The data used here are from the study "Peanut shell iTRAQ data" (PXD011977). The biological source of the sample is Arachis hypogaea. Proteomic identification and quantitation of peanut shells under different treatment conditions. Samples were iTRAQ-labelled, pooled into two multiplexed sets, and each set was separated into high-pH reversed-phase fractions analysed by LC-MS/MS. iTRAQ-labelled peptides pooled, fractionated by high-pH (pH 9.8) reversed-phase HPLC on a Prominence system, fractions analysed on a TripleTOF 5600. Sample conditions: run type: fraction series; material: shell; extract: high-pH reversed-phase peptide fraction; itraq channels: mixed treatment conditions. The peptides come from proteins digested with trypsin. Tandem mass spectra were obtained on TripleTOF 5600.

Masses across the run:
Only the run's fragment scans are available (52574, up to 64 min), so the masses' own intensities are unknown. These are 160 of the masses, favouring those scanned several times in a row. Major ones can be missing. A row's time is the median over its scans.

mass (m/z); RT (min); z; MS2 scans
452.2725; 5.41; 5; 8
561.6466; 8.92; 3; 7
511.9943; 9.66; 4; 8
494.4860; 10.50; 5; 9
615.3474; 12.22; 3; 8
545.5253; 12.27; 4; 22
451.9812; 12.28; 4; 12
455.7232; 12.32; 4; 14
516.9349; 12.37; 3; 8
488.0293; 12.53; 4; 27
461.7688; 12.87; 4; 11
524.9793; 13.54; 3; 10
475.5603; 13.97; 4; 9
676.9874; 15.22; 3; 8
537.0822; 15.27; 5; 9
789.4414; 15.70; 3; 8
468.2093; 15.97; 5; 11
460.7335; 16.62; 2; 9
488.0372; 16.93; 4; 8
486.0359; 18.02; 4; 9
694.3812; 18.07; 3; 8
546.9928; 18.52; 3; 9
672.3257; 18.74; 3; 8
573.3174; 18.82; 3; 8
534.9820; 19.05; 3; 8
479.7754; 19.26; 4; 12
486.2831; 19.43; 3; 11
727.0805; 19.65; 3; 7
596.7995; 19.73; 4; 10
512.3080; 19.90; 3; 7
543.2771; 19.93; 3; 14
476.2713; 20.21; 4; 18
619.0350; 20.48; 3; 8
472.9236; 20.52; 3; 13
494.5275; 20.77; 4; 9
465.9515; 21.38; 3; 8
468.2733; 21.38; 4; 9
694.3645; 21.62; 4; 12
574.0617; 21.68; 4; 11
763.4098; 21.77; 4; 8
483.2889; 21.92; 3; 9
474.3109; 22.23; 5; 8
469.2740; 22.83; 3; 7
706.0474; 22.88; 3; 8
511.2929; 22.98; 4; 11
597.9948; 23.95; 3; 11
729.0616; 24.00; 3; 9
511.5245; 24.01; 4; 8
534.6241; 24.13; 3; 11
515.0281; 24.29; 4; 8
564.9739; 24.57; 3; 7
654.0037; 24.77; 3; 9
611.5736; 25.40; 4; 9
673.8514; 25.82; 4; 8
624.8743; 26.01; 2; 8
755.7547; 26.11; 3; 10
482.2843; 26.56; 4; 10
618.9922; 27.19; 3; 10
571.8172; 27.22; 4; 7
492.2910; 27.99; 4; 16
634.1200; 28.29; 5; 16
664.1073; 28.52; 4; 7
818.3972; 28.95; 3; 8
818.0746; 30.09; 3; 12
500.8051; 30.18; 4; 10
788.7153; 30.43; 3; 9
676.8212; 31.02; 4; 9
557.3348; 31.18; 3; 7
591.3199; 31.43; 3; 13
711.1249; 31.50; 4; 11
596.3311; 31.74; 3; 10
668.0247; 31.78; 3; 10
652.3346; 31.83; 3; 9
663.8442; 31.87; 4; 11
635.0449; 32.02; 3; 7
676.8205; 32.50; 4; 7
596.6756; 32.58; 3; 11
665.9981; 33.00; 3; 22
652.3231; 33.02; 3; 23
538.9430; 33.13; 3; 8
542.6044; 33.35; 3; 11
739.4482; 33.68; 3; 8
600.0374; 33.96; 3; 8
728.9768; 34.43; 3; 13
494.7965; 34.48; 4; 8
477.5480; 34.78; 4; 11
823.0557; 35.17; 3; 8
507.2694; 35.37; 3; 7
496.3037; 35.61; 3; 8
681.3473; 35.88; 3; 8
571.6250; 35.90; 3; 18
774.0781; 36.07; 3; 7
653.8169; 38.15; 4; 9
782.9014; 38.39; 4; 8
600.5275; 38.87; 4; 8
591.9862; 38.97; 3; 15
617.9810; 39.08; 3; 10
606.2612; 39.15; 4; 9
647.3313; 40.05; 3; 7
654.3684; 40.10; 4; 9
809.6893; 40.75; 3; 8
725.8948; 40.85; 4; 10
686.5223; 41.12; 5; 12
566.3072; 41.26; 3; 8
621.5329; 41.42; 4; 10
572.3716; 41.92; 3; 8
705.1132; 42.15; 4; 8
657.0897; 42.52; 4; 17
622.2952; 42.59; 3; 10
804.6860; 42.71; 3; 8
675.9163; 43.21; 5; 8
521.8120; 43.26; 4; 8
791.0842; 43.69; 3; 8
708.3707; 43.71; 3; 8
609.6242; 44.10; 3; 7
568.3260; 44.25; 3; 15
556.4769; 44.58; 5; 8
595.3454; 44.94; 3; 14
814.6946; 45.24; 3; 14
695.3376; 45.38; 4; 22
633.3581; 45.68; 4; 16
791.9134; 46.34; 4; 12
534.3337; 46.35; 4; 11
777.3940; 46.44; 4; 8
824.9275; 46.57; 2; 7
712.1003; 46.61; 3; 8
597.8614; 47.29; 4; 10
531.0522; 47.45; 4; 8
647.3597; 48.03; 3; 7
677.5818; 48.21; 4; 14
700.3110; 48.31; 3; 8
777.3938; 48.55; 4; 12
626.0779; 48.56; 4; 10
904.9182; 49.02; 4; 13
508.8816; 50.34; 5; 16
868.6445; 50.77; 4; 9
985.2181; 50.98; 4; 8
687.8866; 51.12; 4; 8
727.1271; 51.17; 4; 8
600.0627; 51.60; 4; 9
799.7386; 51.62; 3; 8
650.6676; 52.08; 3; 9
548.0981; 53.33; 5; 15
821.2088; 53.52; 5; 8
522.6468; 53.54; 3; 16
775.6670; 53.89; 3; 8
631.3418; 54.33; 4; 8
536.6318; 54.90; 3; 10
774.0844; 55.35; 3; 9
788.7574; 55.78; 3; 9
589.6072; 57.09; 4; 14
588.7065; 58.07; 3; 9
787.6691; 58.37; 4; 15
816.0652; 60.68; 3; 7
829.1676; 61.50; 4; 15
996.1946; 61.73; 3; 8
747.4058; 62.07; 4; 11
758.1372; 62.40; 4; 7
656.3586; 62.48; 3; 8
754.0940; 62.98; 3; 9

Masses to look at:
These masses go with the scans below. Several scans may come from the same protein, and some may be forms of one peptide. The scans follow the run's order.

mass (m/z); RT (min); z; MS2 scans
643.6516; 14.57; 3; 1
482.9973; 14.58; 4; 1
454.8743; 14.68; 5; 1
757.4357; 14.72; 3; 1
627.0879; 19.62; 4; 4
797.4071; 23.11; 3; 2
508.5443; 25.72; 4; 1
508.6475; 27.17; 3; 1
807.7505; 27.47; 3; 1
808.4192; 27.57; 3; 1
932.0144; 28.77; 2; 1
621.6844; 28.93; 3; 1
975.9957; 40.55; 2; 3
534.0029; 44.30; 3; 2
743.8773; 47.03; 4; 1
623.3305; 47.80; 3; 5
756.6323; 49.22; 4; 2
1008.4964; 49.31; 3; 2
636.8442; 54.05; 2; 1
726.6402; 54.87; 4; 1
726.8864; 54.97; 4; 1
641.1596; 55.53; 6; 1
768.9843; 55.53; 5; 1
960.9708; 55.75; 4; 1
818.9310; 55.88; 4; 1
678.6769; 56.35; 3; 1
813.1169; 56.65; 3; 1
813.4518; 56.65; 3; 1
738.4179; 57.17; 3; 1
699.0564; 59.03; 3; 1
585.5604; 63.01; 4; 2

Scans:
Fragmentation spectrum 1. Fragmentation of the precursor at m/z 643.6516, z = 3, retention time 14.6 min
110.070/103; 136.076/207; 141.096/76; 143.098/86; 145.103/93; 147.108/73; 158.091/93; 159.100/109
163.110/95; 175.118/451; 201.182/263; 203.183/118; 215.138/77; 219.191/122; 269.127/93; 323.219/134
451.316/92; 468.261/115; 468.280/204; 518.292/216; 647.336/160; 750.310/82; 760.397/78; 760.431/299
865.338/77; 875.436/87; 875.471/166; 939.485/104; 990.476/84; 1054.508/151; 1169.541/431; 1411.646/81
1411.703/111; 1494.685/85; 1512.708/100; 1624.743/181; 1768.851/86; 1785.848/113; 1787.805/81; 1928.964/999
Proposed peptide: [+304.2054]-YAREDDDLETLER
Estimated confidence: firm, 99%
Protein: Transmembrane 9 superfamily member (Ahy_A03g010695, A0A445DN75)
Peak labels: y1 = 175.118; y4 = 518.292; y5 = 647.336; y6 = 760.431; y7 = 875.436; y8 = 990.476; b1 = 468.280; b5 = 939.485; b6 = 1054.508; b7 = 1169.541; b9 = 1411.646; b10 = 1512.708; y1-17 = 158.091; b10-18 = 1494.685; int TL = 215.138; Imm-Y = 136.076

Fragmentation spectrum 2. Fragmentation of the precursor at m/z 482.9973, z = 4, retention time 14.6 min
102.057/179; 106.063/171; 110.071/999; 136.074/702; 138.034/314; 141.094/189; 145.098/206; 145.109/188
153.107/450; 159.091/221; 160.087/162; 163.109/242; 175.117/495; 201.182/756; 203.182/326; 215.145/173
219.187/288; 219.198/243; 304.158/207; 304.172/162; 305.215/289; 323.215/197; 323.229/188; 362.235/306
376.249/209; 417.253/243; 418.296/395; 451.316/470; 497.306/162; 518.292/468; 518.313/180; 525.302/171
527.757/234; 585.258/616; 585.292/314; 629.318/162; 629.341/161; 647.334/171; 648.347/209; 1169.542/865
The same neutral mass as scan 1, in a different charge state and at about the same time. Shared peaks include that scan's b7, y1, y4 and y5.
Proposed peptide: [+304.2054]-YAREDDDLETLER
Estimated confidence: firm, 99%
Protein: Transmembrane 9 superfamily member (Ahy_A03g010695, A0A445DN75)
Peak labels: y1 = 175.117; y2 = 304.158; y3 = 417.253; y4 = 518.292; y5 = 647.334; b6^2+ = 527.757; b7 = 1169.542; y5-18 = 629.318; Imm-Y = 136.074

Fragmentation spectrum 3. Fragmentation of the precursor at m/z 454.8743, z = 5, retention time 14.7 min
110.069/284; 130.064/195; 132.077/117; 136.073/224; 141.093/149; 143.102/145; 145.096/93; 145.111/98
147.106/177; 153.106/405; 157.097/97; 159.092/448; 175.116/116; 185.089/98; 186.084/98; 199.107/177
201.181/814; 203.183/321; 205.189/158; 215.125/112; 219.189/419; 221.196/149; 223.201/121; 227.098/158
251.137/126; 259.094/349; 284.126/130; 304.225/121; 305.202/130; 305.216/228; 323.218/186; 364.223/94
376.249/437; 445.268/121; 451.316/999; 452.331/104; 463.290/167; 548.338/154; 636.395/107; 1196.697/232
Proposed peptide: [+304.2054]-ASWK[+304.2054]DPEGQVIK[+304.2054]
Estimated confidence: good, 90%
Protein: peptidylprolyl isomerase (DS421_19g647000, A0A6B9V8S9)
Peak labels: y1 = 451.316; b1 = 376.249; b2 = 463.290; b5 = 1196.697; b2-18 = 445.268; int PEG = 284.126; Imm-W = 159.092

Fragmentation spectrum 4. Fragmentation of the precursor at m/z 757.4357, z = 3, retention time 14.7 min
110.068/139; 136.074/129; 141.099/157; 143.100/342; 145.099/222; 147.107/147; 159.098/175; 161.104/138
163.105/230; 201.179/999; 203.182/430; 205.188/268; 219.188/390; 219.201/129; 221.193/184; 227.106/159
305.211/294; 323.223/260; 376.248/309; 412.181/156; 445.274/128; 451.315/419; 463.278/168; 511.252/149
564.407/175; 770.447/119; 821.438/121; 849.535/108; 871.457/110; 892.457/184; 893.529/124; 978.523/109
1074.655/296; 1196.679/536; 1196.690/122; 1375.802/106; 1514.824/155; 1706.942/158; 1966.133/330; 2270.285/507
Same neutral mass as scan 3, at another charge and at about the same time. The peaks in common include scan 3's b1, b5 and y1.
Proposed peptide: [+304.2054]-ASWK[+304.2054]DPEGQVIK[+304.2054]
Estimated confidence: good, 90%
Protein: peptidylprolyl isomerase (DS421_19g647000, A0A6B9V8S9)
Peak labels: y1 = 451.315; y2 = 564.407; y7 = 1074.655; b1 = 376.248; b2 = 463.278; b5 = 1196.690; b10 = 1706.942; b2-18 = 445.274; intact tag = 305.211

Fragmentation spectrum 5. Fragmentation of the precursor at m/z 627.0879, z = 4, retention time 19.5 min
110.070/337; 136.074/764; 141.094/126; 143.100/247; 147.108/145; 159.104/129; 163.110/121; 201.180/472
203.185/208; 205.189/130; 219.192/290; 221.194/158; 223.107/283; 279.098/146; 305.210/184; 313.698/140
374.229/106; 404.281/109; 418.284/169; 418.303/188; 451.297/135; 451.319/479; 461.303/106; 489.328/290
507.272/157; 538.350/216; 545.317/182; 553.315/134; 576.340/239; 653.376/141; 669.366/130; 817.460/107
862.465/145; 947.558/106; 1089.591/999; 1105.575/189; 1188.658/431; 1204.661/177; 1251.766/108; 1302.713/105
Proposed peptide: [+304.2054]-QFNGEQPVPGAPVNLDSK[+304.2054]
Estimated confidence: good, 85%
Protein: Uncharacterized protein (Ahy_B03g063381, A0A444ZX20)
Peak labels: y1 = 451.319; y2 = 538.350; y3 = 653.376; intact tag = 305.210

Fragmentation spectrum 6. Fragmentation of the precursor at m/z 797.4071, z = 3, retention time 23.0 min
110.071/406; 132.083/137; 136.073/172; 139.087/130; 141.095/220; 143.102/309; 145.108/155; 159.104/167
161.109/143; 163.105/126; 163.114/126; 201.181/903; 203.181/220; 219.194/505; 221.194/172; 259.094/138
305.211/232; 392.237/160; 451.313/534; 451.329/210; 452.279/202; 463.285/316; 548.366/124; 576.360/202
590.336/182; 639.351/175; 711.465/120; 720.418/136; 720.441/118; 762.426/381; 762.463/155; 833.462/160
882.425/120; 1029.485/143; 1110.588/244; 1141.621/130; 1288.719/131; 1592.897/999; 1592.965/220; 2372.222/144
Proposed peptide: [+304.2054]-SAIADAYNHTDSEFLK[+304.2054]
Estimated confidence: firm, 99%
Protein: protein-serine/threonine phosphatase (Ahy_B10g104649, A0A444X637)
Peak labels: y1 = 451.313; y3 = 711.465; b1 = 392.237; b2 = 463.285; b3 = 576.360; b5 = 762.426; b6 = 833.462; b8 = 1110.588; a3 = 548.366; Imm-H = 110.071; Imm-Y = 136.073; intact tag = 305.211

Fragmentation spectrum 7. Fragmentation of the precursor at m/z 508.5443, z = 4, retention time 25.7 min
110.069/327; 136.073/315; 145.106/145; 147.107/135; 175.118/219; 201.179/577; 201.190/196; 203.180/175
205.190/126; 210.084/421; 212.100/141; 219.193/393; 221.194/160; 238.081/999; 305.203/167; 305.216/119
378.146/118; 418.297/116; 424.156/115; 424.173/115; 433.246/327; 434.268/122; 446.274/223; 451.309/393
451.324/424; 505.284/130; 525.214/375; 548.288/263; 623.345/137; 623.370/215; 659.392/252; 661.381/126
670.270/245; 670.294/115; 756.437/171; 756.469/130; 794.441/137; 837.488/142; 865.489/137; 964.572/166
Proposed peptide: [+304.2054]-RDAFAVPITPNVSLAR
Estimated confidence: good, 90%
Protein: Ferritin (Ahy_B02g061339, A0A445AKT4)
Peak labels: y1 = 175.118; y4 = 446.274; y6 = 659.392; y7 = 756.437; b4 = 794.441; b5 = 865.489; b5^2+ = 433.246; a5 = 837.488; intact tag = 305.216

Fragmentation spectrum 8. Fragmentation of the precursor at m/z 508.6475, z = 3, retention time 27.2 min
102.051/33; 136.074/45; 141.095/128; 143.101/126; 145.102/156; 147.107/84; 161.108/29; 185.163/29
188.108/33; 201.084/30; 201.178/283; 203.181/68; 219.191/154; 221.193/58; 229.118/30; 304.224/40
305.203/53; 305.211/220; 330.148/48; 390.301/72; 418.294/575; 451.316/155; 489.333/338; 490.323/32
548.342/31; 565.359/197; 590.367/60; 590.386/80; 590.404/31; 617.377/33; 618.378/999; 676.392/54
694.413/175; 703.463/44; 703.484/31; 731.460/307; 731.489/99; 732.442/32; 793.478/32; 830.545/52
Proposed peptide: [+304.2054]-IAELVENK[+304.2054]
Estimated confidence: firm, 99%
Protein: DNA gyrase subunit A, chloroplastic/mitochondrial (Ahy_A10g047099, A0A445B1K5)
Peak labels: y1 = 451.316; y2 = 565.359; y3 = 694.413; y4 = 793.478; b1 = 418.294; b2 = 489.333; b3 = 618.378; b4 = 731.460; b5 = 830.545; y2-17 = 548.342; y3-18 = 676.392; a1 = 390.301; a3 = 590.386; a4 = 703.463; int VE = 229.118; intact tag = 305.211

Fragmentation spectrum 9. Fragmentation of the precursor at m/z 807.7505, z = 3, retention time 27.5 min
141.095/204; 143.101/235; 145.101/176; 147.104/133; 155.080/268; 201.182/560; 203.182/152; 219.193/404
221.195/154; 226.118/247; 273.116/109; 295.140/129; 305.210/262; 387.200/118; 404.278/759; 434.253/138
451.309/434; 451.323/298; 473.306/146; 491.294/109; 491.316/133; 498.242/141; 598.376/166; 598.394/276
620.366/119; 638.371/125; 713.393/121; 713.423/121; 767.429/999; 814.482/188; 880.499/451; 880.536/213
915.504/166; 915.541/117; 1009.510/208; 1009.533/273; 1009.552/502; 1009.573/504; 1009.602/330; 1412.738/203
Proposed peptide: [+304.2054]-VSFELEPGASGQTTDFK[+304.2054]
Estimated confidence: firm, 99%
Protein: MHD domain-containing protein (Ahy_A07g036554, A0A445CGF4)
Peak labels: y1 = 451.323; y2 = 598.394; y3 = 713.423; y5 = 915.504; y11 = 1412.738; y16^2+ = 1009.510; b1 = 404.278; b2 = 491.316; b3 = 638.371; b4 = 767.429; b5 = 880.499; b6 = 1009.552; b2-18 = 473.306; b3-18 = 620.366; int PGA = 226.118

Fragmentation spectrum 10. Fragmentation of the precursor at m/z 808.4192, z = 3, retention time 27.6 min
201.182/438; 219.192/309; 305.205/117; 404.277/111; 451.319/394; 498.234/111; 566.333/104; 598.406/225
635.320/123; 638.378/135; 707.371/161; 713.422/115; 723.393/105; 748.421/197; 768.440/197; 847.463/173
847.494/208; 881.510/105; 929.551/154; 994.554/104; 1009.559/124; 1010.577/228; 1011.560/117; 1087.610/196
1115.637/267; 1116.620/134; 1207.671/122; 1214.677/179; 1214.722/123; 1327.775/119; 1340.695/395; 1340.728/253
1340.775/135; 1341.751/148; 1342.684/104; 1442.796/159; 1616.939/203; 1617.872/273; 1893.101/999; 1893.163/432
Proposed peptide: [+304.2054]-VSFELEPGASGQTTDFK[+304.2054] isolated at M+2
Estimated confidence: speculative, 30%
Other candidates: [+304.2054]-VSFELEPGASGQ[+0.9840]TTDFK[+304.2054] isolated at M+1 (speculative, 30%)
Either deamidation, or the instrument picked a heavier isotope.
Protein: MHD domain-containing protein (Ahy_A07g036554, A0A445CGF4), if the peptide is right
Peak labels, assuming the first: y1 = 451.319; y3 = 713.422; b1 = 404.277; b3 = 638.378; b6 = 1009.559

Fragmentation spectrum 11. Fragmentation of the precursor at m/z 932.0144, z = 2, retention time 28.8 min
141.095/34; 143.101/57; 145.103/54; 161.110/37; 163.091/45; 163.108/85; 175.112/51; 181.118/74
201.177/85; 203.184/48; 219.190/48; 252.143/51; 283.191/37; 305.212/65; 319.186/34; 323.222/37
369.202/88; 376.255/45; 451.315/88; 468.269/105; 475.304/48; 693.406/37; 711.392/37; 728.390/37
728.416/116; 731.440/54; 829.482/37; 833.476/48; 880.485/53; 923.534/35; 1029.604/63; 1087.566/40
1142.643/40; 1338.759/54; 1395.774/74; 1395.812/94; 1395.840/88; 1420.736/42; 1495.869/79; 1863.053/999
Proposed peptide: [+304.2054]-YGPVISTIPQQLSR
Estimated confidence: good, 90%
Protein: Pre-mRNA cleavage factor Im 25 kDa subunit (Ahy_A09g042478, A0A445BFZ9)
Peak labels: y6 = 728.416; y10 = 1142.643; y12 = 1338.759; y13 = 1395.812; b1 = 468.269; y6-17 = 711.392; precursor-17^2+ = 923.534; precursor = 1863.053; intact tag = 305.212

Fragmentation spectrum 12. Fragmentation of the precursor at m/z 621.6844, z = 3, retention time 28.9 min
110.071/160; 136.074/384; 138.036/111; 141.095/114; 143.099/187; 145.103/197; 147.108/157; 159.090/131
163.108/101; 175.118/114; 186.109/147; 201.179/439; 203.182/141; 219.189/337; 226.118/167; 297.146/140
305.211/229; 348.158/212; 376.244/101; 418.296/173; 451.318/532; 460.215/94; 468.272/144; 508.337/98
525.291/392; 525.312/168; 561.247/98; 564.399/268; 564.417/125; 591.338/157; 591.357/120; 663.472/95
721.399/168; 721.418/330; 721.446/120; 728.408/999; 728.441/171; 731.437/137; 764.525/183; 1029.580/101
Proposed peptide: [+304.2054]-YGPVISTIPQQLSR
Estimated confidence: good, 90%
Protein: Pre-mRNA cleavage factor Im 25 kDa subunit (Ahy_A09g042478, A0A445BFZ9)
Peak labels: y1 = 175.118; y6 = 728.408; y9 = 1029.580; b1 = 468.272; b2 = 525.291; b4 = 721.418; Imm-Y = 136.074; intact tag = 305.211

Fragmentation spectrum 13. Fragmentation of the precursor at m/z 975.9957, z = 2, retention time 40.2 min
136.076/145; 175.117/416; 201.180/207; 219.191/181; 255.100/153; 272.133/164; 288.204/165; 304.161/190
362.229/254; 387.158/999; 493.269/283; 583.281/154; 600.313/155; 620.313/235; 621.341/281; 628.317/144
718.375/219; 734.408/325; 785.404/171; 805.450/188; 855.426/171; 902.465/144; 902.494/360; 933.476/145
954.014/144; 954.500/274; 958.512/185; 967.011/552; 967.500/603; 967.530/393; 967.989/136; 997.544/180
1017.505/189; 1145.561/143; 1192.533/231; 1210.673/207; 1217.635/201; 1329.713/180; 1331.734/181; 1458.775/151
Proposed peptide: [+304.2054]-GMQIAQDALVAMNQR isolated at M+1
Estimated confidence: firm, 98%
Protein: Uncharacterized protein (Ahy_A10g047235, A0A445B242)
Peak labels: y1 = 175.117; y6 = 718.375; y8 = 902.494; y9 = 1017.505; y10 = 1145.561; y12 = 1329.713; b1 = 362.229; b2 = 493.269; b3 = 621.341; b4 = 734.408; b5 = 805.450; b10 = 1331.734; precursor-17^2+ = 967.011

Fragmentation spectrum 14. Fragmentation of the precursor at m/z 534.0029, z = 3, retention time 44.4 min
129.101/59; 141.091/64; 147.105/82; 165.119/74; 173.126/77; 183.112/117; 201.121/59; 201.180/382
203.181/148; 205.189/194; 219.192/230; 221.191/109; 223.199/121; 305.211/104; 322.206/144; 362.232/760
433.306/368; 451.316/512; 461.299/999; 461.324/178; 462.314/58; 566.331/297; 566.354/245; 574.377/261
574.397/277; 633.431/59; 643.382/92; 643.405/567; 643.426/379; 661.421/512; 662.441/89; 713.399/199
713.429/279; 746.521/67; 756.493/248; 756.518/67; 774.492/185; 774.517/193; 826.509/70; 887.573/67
Proposed peptide: [+304.2054]-GVISLIFDK[+304.2054]
Estimated confidence: firm, 99%
Protein: MI domain-containing protein (Ahy_A01g001384, A0A445EN38)
Peak labels: y1 = 451.316; y2 = 566.354; y3 = 713.399; y4 = 826.509; b1 = 362.232; b2 = 461.299; b3 = 574.377; b4 = 661.421; b5 = 774.492; b6 = 887.573; b4-18 = 643.405; b5-18 = 756.493; a2 = 433.306; int IS-28 = 173.126; int IS-18 = 183.112; int IS = 201.121; intact tag = 305.211

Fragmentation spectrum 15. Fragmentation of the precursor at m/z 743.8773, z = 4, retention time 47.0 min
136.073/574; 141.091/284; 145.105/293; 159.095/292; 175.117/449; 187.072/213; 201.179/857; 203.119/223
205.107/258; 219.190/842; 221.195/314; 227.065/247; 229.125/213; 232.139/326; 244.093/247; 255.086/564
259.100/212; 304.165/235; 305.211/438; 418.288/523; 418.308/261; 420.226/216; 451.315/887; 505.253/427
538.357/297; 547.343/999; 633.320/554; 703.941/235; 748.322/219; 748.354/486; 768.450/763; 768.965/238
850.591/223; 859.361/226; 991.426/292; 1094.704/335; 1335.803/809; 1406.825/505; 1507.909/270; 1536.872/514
Proposed peptide: [+304.2054]-IK[+304.2054]QDIEAELFGEDQNQ[+0.9840]SWGR
Estimated confidence: fair, 65%
Other candidates: [+304.2054]-IK[+304.2054]QDIEAELFGEDQN[+0.9840]QSWGR (speculative, 30%)
The peaks do not settle the modification site.
Protein: MI domain-containing protein (Ahy_A01g001384, A0A445EN38)
Peak labels, assuming the first: y1 = 175.117; y2 = 232.139; y4 = 505.253; y6 = 748.322; y8 = 991.426; b1 = 418.288; b2 = 850.591; b4^2+ = 547.343; b6 = 1335.803; b7 = 1406.825; b8^2+ = 768.450; y7-17 = 859.361; intact tag = 305.211

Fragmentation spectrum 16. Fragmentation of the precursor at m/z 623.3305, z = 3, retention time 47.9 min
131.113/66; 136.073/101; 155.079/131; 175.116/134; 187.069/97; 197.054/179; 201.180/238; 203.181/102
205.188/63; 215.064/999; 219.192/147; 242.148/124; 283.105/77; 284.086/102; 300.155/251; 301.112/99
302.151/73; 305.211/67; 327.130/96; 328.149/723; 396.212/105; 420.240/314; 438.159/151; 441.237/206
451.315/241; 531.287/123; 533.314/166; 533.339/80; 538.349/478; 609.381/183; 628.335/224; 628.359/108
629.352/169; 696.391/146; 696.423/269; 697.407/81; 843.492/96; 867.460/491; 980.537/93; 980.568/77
Proposed peptide: no reliable match

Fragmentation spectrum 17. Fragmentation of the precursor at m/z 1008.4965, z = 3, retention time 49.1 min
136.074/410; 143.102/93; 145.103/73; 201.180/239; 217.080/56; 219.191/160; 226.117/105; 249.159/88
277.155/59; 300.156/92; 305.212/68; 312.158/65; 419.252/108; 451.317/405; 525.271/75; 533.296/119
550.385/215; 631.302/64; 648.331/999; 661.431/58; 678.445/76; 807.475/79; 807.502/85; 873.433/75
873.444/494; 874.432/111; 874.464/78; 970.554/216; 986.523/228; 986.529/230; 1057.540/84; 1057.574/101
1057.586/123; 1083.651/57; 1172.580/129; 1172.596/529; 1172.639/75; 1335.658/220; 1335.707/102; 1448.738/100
Proposed peptide: [+304.2054]-NNDPQLADYIESEFLYEQVK[+304.2054]
Estimated confidence: firm, 99%
Protein: Ferritin (Ahy_B02g061339, A0A445AKT4)
Peak labels: y1 = 451.317; y2 = 550.385; y3 = 678.445; y4 = 807.475; y5 = 970.554; y6 = 1083.651; b1 = 419.252; b2 = 533.296; b3 = 648.331; b5 = 873.433; b6 = 986.523; b7 = 1057.574; b8 = 1172.580; b9 = 1335.658; b10 = 1448.738; y3-17 = 661.431; b3-17 = 631.302; int ES = 217.080; int PQ = 226.117; int YI-28 = 249.159; int YI = 277.155; int LAD = 300.156; int PQLAD = 525.271; Imm-Y = 136.074; intact tag = 305.212

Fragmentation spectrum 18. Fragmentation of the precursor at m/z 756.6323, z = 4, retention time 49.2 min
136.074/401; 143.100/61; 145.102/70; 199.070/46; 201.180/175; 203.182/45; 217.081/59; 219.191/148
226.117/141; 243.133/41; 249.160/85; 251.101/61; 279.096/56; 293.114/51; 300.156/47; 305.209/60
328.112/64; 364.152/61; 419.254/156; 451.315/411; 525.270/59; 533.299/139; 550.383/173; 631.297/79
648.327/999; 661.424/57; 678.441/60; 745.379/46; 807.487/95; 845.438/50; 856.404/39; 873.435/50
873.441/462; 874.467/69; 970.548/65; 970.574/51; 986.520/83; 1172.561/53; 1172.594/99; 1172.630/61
Same neutral mass as scan 17, at another charge and at about the same time. Shared peaks include scan 17's b5, b6, b8, y1, y2, y3, y4 and y5.
Proposed peptide: [+304.2054]-NNDPQLADYIESEFLYEQVK[+304.2054]
Estimated confidence: firm, 99%
Protein: Ferritin (Ahy_B02g061339, A0A445AKT4)
Peak labels: y1 = 451.315; y2 = 550.383; y3 = 678.441; y4 = 807.487; y5 = 970.548; b1 = 419.254; b2 = 533.299; b3 = 648.327; b4 = 745.379; b5 = 873.435; b6 = 986.520; b8 = 1172.594; y3-17 = 661.424; b3-17 = 631.297; b5-17 = 856.404; a5 = 845.438; int ES-18 = 199.070; int ES = 217.081; int PQ = 226.117; int IE = 243.133; int DY-28 = 251.101; int DY = 279.096; int YE = 293.114; int LAD = 300.156; int SEF = 364.152; Imm-Y = 136.074

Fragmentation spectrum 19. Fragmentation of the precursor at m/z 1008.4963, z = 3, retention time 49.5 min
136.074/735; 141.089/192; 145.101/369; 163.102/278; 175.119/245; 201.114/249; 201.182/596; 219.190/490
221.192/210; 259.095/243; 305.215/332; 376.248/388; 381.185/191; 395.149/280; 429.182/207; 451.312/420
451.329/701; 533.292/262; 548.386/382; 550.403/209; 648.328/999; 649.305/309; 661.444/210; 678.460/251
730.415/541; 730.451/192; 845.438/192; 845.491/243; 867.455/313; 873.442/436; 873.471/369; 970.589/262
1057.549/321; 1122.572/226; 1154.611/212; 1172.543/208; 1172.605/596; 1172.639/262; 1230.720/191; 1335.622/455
The same precursor as scan 17 and at about the same time. Shared peaks include scan 17's b2, b3, b5, b8 and y1.
Proposed peptide: [+304.2054]-NNDPQLADYIESEFLYEQVK[+304.2054]
Estimated confidence: good, 90%
Protein: Ferritin (Ahy_B02g061339, A0A445AKT4)
Peak labels: y1 = 451.312; y7 = 1230.720; b2 = 533.292; b3 = 648.328; b5 = 873.442; b7 = 1057.549; b8 = 1172.605; b9 = 1335.622; a5 = 845.438; Imm-Y = 136.074

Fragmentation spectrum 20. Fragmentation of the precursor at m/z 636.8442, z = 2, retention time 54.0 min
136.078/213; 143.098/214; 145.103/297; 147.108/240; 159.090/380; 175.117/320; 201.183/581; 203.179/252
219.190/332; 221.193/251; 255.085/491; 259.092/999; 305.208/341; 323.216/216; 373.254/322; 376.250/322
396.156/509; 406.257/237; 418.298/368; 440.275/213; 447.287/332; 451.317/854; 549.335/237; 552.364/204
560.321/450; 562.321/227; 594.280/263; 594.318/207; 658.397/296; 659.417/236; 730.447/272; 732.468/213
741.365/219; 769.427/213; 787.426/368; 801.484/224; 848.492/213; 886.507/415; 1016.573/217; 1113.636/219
Proposed peptide: no reliable match

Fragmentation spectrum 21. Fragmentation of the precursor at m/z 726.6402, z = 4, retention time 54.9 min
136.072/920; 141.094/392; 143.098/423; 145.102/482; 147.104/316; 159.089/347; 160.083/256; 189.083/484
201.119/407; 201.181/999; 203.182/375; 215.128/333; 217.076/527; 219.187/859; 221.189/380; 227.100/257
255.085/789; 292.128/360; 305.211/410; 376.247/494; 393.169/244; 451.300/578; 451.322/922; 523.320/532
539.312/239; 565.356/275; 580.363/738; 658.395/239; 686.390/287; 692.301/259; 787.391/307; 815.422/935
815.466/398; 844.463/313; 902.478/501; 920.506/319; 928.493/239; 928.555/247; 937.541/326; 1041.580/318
Proposed peptide: [+304.2054]-AFYELLSQSSLNVLNPEENK[+304.2054]
Estimated confidence: good, 90%
Protein: Glycerol-3-phosphate dehydrogenase [NAD(+)] (Ahy_A03g016046, A0A445E242)
Peak labels: y1 = 451.322; y2 = 565.356; y5 = 920.506; b1 = 376.247; b2 = 523.320; b3 = 686.390; b4 = 815.422; b5 = 928.493; b6 = 1041.580; y5-18 = 902.478; a3 = 658.395; intact tag = 305.211

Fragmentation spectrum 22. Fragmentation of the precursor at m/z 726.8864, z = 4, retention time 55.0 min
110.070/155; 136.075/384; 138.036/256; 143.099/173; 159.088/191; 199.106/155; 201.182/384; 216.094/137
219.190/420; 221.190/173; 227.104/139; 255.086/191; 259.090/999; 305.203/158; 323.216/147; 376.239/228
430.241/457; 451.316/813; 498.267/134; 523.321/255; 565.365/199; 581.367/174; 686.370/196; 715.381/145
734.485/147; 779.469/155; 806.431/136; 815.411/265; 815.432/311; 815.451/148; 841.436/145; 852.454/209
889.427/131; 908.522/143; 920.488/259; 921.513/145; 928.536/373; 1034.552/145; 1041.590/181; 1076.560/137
Proposed peptide: [+304.2054]-AFYELLSQSSLNVLNPEENK[+304.2054] isolated at M+1
Estimated confidence: tentative, 55%
Other candidates: [+304.2054]-AFYELLSQSSLN[+0.9840]VLNPEENK[+304.2054] (speculative, 20%); [+304.2054]-AFYELLSQ[+0.9840]SSLNVLNPEENK[+304.2054] (speculative, 5%)
Either deamidation, or the instrument picked a heavier isotope.
Protein: Glycerol-3-phosphate dehydrogenase [NAD(+)] (Ahy_A03g016046, A0A445E242)
Peak labels, assuming the first: y1 = 451.316; y2 = 565.365; y5 = 920.488; y6 = 1034.552; b2 = 523.321; b3 = 686.370; b4 = 815.432; b6 = 1041.590; y4-17 = 806.431; Imm-Y = 136.075

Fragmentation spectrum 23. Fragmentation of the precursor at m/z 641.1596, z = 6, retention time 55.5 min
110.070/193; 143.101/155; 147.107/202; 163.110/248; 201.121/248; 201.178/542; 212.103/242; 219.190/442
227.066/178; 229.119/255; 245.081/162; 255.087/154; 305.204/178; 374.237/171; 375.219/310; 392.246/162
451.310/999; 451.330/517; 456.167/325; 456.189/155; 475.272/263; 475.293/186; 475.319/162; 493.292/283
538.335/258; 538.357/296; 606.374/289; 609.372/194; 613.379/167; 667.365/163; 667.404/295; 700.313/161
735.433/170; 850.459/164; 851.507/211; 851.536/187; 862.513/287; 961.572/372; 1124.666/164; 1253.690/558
Proposed peptide: [+304.2054]-STLEDTDN[+0.9840]GQLEDIDIIPNEDMLLALSEK[+304.2054] isolated at M+1
Estimated confidence: tentative, 50%
Other candidates: [+304.2054]-STLEDTDNGQLEDIDIIPNEDMLLALSEK[+304.2054] isolated at M+2 (speculative, 25%); [+304.2054]-STLEDTDNGQLEDIDIIPN[+0.9840]EDMLLALSEK[+304.2054] isolated at M+1 (speculative, 5%)
Either deamidation, or the instrument picked a heavier isotope.
Protein: DNA gyrase subunit A, chloroplastic/mitochondrial (Ahy_A10g047099, A0A445B1K5)
Peak labels, assuming the first: y1 = 451.310; y3 = 667.404; y5 = 851.507; b1 = 392.246; b2 = 493.292; b3 = 606.374; b4 = 735.433; b5 = 850.459

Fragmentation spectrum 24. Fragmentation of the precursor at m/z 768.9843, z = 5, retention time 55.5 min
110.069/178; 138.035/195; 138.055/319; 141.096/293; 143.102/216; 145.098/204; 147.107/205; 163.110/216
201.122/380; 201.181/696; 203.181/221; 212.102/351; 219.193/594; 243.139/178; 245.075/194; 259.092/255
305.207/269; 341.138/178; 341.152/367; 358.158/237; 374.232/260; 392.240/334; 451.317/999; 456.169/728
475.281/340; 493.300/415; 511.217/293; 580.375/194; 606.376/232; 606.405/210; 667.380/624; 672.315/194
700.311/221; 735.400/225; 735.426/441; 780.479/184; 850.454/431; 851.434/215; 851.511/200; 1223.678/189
Proposed peptide: [+304.2054]-STLEDTDN[+0.9840]GQLEDIDIIPNEDMLLALSEK[+304.2054]
Estimated confidence: tentative, 60%
Other candidates: [+304.2054]-STLEDTDNGQLEDIDIIPNEDMLLALSEK[+304.2054] isolated at M+1 (speculative, 15%); [+304.2054]-STLEDTDNGQLEDIDIIPN[+0.9840]EDMLLALSEK[+304.2054] (speculative, 10%)
Either deamidation, or the instrument picked a heavier isotope.
Protein: DNA gyrase subunit A, chloroplastic/mitochondrial (Ahy_A10g047099, A0A445B1K5)
Peak labels, assuming the first: y1 = 451.317; y3 = 667.380; y4 = 780.479; y5 = 851.511; b1 = 392.240; b2 = 493.300; b3 = 606.376; b4 = 735.426; b5 = 850.454; b2-18 = 475.281; int LED = 358.158; int PNED = 456.169

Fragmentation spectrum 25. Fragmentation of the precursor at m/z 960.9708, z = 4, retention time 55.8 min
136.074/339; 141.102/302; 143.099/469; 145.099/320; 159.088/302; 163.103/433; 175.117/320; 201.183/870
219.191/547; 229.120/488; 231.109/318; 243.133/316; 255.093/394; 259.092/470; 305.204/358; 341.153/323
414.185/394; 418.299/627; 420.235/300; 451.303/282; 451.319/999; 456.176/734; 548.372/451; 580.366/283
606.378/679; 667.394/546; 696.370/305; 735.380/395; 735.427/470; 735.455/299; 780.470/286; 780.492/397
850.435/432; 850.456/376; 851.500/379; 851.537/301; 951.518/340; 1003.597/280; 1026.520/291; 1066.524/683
Proposed peptide: [+304.2054]-STLEDTDN[+0.9840]GQLEDIDIIPNEDMLLALSEK[+304.2054]
Estimated confidence: speculative, 35%
Other candidates: [+304.2054]-STLEDTDNGQLEDIDIIPNEDMLLALSEK[+304.2054] isolated at M+1 (speculative, 15%); [+304.2054]-STLEDTDNGQLEDIDIIPN[+0.9840]EDMLLALSEK[+304.2054] (speculative, 10%); [+304.2054]-STLEDTDNGQ[+0.9840]LEDIDIIPNEDMLLALSEK[+304.2054] (speculative, 5%)
Protein: DNA gyrase subunit A, chloroplastic/mitochondrial (Ahy_A10g047099, A0A445B1K5), if the peptide is right
Peak labels, assuming the first: y1 = 451.319; y2 = 580.366; y3 = 667.394; y4 = 780.470; y5 = 851.500; b3 = 606.378; b4 = 735.427; b5 = 850.456; b7 = 1066.524; int PNED = 456.176

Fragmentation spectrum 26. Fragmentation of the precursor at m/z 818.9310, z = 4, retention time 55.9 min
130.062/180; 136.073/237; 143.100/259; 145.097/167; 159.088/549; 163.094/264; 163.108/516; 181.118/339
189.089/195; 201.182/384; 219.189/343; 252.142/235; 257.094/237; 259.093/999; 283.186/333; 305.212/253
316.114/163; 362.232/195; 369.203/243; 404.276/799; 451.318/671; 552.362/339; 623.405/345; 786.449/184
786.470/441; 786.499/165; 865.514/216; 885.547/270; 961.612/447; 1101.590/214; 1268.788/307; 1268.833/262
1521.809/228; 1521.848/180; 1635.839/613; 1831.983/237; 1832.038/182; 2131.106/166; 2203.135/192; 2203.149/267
Proposed peptide: [+304.2054]-GPLENLLDHLDNPVANNAWVYATK[+304.2054]
Estimated confidence: good, 90%
Protein: Chlorophyll a-b binding protein, chloroplastic (Ahy_A03g014844, A0A445DZ22)
Peak labels: y1 = 451.318; y2 = 552.362; y3 = 623.405; y4 = 786.470; y5 = 885.547; b1 = 362.232; b11 = 1521.809; b12 = 1635.839; b14 = 1831.983; b17 = 2131.106; b18^2+ = 1101.590; Imm-Y = 136.073; intact tag = 305.212

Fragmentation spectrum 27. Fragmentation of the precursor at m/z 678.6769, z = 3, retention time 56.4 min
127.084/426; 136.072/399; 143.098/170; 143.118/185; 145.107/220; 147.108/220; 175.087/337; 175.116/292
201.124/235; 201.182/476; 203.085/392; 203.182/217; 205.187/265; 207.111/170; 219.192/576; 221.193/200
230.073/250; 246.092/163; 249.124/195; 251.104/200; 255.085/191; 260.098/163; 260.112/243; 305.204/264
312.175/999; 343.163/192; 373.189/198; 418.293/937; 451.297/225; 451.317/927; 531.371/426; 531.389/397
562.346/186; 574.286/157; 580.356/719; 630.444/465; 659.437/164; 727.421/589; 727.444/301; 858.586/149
Proposed peptide: AMGIMNSFINDIFEK[+304.2054]
Estimated confidence: good, 90%
Protein: Histone H2B (Ahy_A01g003225, A0A445ESG0)
Peak labels: y1 = 451.317; y2 = 580.356; y3 = 727.421; b2 = 203.085; b4 = 373.189; y2-18 = 562.346; a2 = 175.087

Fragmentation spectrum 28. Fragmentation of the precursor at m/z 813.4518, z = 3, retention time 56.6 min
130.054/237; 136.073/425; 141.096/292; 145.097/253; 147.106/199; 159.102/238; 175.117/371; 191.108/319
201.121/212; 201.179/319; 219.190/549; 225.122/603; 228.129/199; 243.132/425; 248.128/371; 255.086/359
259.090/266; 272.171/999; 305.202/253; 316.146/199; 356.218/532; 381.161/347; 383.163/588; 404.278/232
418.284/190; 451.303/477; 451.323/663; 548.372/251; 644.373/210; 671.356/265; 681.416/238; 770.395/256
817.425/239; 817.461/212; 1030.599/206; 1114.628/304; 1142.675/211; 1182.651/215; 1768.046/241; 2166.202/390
Proposed peptide: [+304.2054]-VNPSDVIILEGILVFHDPR isolated at M+1
Estimated confidence: tentative, 50%
Protein: uridine/cytidine kinase (Ahy_B01g052006, A0A445ANH8), if the peptide is right
Peak labels: y1 = 175.117; y2 = 272.171; y6 = 770.395; b1 = 404.278; b5 = 817.425; b8 = 1142.675; b17 = 2166.202; int ILE = 356.218

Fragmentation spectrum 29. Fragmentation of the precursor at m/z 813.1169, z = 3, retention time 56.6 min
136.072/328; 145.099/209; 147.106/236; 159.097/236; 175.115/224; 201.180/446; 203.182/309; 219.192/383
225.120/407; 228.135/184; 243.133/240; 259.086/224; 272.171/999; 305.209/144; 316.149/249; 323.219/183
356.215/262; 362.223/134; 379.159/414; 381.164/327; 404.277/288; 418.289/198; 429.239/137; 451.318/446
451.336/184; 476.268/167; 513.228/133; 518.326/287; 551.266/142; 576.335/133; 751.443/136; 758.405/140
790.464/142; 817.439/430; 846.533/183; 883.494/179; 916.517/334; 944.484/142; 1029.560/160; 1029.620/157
Proposed peptide: [+304.2054]-VNPSDVIILEGILVFHDPR
Estimated confidence: good, 90%
Protein: uridine/cytidine kinase (Ahy_B01g052006, A0A445ANH8)
Peak labels: y2 = 272.171; y7 = 883.494; b1 = 404.277; b2 = 518.326; b5 = 817.439; b6 = 916.517

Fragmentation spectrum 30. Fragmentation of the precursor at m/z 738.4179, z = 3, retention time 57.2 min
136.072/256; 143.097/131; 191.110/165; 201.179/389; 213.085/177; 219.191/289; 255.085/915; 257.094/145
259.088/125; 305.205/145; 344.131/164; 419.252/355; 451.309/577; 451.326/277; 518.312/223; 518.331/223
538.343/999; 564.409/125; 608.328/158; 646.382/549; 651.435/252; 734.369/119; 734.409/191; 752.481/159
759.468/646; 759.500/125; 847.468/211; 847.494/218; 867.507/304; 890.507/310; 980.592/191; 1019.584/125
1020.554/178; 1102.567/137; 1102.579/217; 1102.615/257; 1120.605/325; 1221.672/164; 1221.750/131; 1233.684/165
Proposed peptide: [+304.2054]-NVQLMETLLDTLSK[+304.2054]
Estimated confidence: firm, 99%
Protein: Uncharacterized protein (Ahy_A10g047235, A0A445B242)
Peak labels: y2 = 538.343; y3 = 651.435; y4 = 752.481; y5 = 867.507; y6 = 980.592; b1 = 419.252; b2 = 518.331; b3 = 646.382; b4 = 759.468; b5 = 890.507; b7 = 1120.605; b8 = 1233.684; b7-18 = 1102.579

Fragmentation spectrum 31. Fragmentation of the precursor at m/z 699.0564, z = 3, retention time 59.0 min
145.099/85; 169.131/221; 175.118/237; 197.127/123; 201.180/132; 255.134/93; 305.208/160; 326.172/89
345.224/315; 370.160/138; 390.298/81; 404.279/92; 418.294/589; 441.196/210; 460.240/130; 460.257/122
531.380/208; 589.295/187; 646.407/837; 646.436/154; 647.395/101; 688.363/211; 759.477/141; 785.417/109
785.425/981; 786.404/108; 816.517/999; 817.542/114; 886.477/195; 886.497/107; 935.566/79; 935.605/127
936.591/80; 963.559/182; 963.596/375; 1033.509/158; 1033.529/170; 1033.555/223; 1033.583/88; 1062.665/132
Proposed peptide: [+304.2054]-LIDLGFVFTPVEDAVR
Estimated confidence: firm, 99%
Protein: NAD-dependent epimerase/dehydratase domain-containing protein (Ahy_B04g069743, A0A444ZDF2)
Peak labels: y1 = 175.118; y3 = 345.224; y4 = 460.257; y5 = 589.295; y6 = 688.363; y7 = 785.417; y8 = 886.477; y9 = 1033.529; b1 = 418.294; b2 = 531.380; b3 = 646.407; b4 = 759.477; b5 = 816.517; b6 = 963.596; b7 = 1062.665; a1 = 390.298; int PV = 197.127; int PVE = 326.172; int PVED = 441.196

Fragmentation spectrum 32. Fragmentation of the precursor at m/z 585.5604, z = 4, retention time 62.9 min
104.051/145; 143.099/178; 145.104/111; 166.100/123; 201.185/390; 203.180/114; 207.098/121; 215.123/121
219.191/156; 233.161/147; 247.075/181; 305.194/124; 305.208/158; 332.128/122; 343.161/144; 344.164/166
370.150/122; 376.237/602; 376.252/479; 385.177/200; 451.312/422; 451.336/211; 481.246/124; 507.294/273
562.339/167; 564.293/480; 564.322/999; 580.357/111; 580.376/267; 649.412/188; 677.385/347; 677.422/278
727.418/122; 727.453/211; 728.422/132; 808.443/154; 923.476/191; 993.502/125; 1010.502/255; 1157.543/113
Against scan 27, the neutral mass is about 305.20 Da heavier. The peaks in common include scan 27's y1, y2 and y3.
Proposed peptide: [+304.2054]-AMGIMN[+0.9840]SFINDIFEK[+304.2054]
Estimated confidence: good, 95%
Protein: Histone H2B (Ahy_A01g003225, A0A445ESG0)
Peak labels: y1 = 451.312; y2 = 580.357; y3 = 727.418; b1 = 376.252; b2 = 507.294; b3 = 564.322; b4 = 677.385; b5 = 808.443; b6 = 923.476; b7 = 1010.502; b8 = 1157.543; y2-18 = 562.339; int MN[+0.9840] = 247.075; int IND = 343.161; Imm-M = 104.051

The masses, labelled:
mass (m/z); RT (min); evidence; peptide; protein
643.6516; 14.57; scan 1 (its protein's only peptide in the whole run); [+304.2054]-YAREDDDLETLER; Transmembrane 9 superfamily member (A0A445DN75) (rests on one peptide)
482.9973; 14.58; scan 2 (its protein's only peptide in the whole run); [+304.2054]-YAREDDDLETLER; Transmembrane 9 superfamily member (A0A445DN75) (rests on one peptide)
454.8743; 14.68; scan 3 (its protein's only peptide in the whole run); [+304.2054]-ASWK[+304.2054]DPEGQVIK[+304.2054]; peptidylprolyl isomerase (A0A6B9V8S9) (rests on one peptide)
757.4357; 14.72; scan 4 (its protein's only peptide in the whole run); [+304.2054]-ASWK[+304.2054]DPEGQVIK[+304.2054]; peptidylprolyl isomerase (A0A6B9V8S9) (rests on one peptide)
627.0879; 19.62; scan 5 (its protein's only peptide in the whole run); [+304.2054]-QFNGEQPVPGAPVNLDSK[+304.2054]; Uncharacterized protein (A0A444ZX20) (rests on one peptide)
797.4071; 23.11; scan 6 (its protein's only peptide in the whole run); [+304.2054]-SAIADAYNHTDSEFLK[+304.2054]; protein-serine/threonine phosphatase (A0A444X637) (rests on one peptide)
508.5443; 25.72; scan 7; [+304.2054]-RDAFAVPITPNVSLAR; Ferritin (A0A445AKT4)
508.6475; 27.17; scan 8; [+304.2054]-IAELVENK[+304.2054]; DNA gyrase subunit A, chloroplastic/mitochondrial (A0A445B1K5)
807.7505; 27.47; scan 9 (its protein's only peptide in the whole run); [+304.2054]-VSFELEPGASGQTTDFK[+304.2054]; MHD domain-containing protein (A0A445CGF4) (rests on one peptide)
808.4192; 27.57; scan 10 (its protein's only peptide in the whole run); [+304.2054]-VSFELEPGASGQTTDFK[+304.2054] isolated at M+2 (only a guess); MHD domain-containing protein (A0A445CGF4), if the peptide is right (rests on one peptide)
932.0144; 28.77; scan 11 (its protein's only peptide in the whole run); [+304.2054]-YGPVISTIPQQLSR; Pre-mRNA cleavage factor Im 25 kDa subunit (A0A445BFZ9) (rests on one peptide)
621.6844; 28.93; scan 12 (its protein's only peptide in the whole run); [+304.2054]-YGPVISTIPQQLSR; Pre-mRNA cleavage factor Im 25 kDa subunit (A0A445BFZ9) (rests on one peptide)
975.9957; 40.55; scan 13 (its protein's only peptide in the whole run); [+304.2054]-GMQIAQDALVAMNQR isolated at M+1; Uncharacterized protein (A0A445B242) (rests on one peptide)
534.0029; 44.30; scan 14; [+304.2054]-GVISLIFDK[+304.2054]; MI domain-containing protein (A0A445EN38)
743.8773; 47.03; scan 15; [+304.2054]-IK[+304.2054]QDIEAELFGEDQNQ[+0.9840]SWGR (site uncertain); MI domain-containing protein (A0A445EN38)
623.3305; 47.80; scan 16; unknown; -
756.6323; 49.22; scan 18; [+304.2054]-NNDPQLADYIESEFLYEQVK[+304.2054]; Ferritin (A0A445AKT4)
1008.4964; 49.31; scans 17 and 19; [+304.2054]-NNDPQLADYIESEFLYEQVK[+304.2054]; Ferritin (A0A445AKT4)
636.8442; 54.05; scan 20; unknown; -
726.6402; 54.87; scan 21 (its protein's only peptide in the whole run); [+304.2054]-AFYELLSQSSLNVLNPEENK[+304.2054]; Glycerol-3-phosphate dehydrogenase [NAD(+)] (A0A445E242) (rests on one peptide)
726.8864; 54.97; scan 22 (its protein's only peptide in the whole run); [+304.2054]-AFYELLSQSSLNVLNPEENK[+304.2054] isolated at M+1 (uncertain); Glycerol-3-phosphate dehydrogenase [NAD(+)] (A0A445E242) (rests on one peptide)
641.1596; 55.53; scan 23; [+304.2054]-STLEDTDN[+0.9840]GQLEDIDIIPNEDMLLALSEK[+304.2054] isolated at M+1 (uncertain); DNA gyrase subunit A, chloroplastic/mitochondrial (A0A445B1K5)
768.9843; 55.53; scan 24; [+304.2054]-STLEDTDN[+0.9840]GQLEDIDIIPNEDMLLALSEK[+304.2054] (uncertain); DNA gyrase subunit A, chloroplastic/mitochondrial (A0A445B1K5)
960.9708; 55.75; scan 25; [+304.2054]-STLEDTDN[+0.9840]GQLEDIDIIPNEDMLLALSEK[+304.2054] (only a guess); DNA gyrase subunit A, chloroplastic/mitochondrial (A0A445B1K5), if the peptide is right
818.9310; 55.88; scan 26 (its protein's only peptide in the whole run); [+304.2054]-GPLENLLDHLDNPVANNAWVYATK[+304.2054]; Chlorophyll a-b binding protein, chloroplastic (A0A445DZ22) (rests on one peptide)
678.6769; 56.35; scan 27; AMGIMNSFINDIFEK[+304.2054]; Histone H2B (A0A445ESG0)
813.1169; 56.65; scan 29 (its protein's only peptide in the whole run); [+304.2054]-VNPSDVIILEGILVFHDPR; uridine/cytidine kinase (A0A445ANH8) (rests on one peptide)
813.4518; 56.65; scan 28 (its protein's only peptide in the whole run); [+304.2054]-VNPSDVIILEGILVFHDPR isolated at M+1 (uncertain); uridine/cytidine kinase (A0A445ANH8), if the peptide is right (rests on one peptide)
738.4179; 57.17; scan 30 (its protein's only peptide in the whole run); [+304.2054]-NVQLMETLLDTLSK[+304.2054]; Uncharacterized protein (A0A445B242) (rests on one peptide)
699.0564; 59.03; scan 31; [+304.2054]-LIDLGFVFTPVEDAVR; NAD-dependent epimerase/dehydratase domain-containing protein (A0A444ZDF2)
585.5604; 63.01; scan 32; [+304.2054]-AMGIMN[+0.9840]SFINDIFEK[+304.2054]; Histone H2B (A0A445ESG0)

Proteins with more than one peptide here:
- Scans 7, 17, 18 and 19: 2 peptides of Ferritin (Ahy_B02g061339, A0A445AKT4). These scans cover residues 71-86 and 205-224 of its 259 residues.
- Scans 8, 23 and 24: 2 peptides of DNA gyrase subunit A, chloroplastic/mitochondrial (Ahy_A10g047099, A0A445B1K5). These scans cover residues 372-379 and 580-608 of its 945 residues. Scan 25 may belong here too.
- Scans 13 and 30: 2 peptides of Uncharacterized protein (Ahy_A10g047235, A0A445B242). These scans cover residues 287-300 and 379-393 of its 476 residues.
- Scans 14 and 15: 2 peptides of MI domain-containing protein (Ahy_A01g001384, A0A445EN38). These scans cover residues 102-121 and 259-267 of its 801 residues.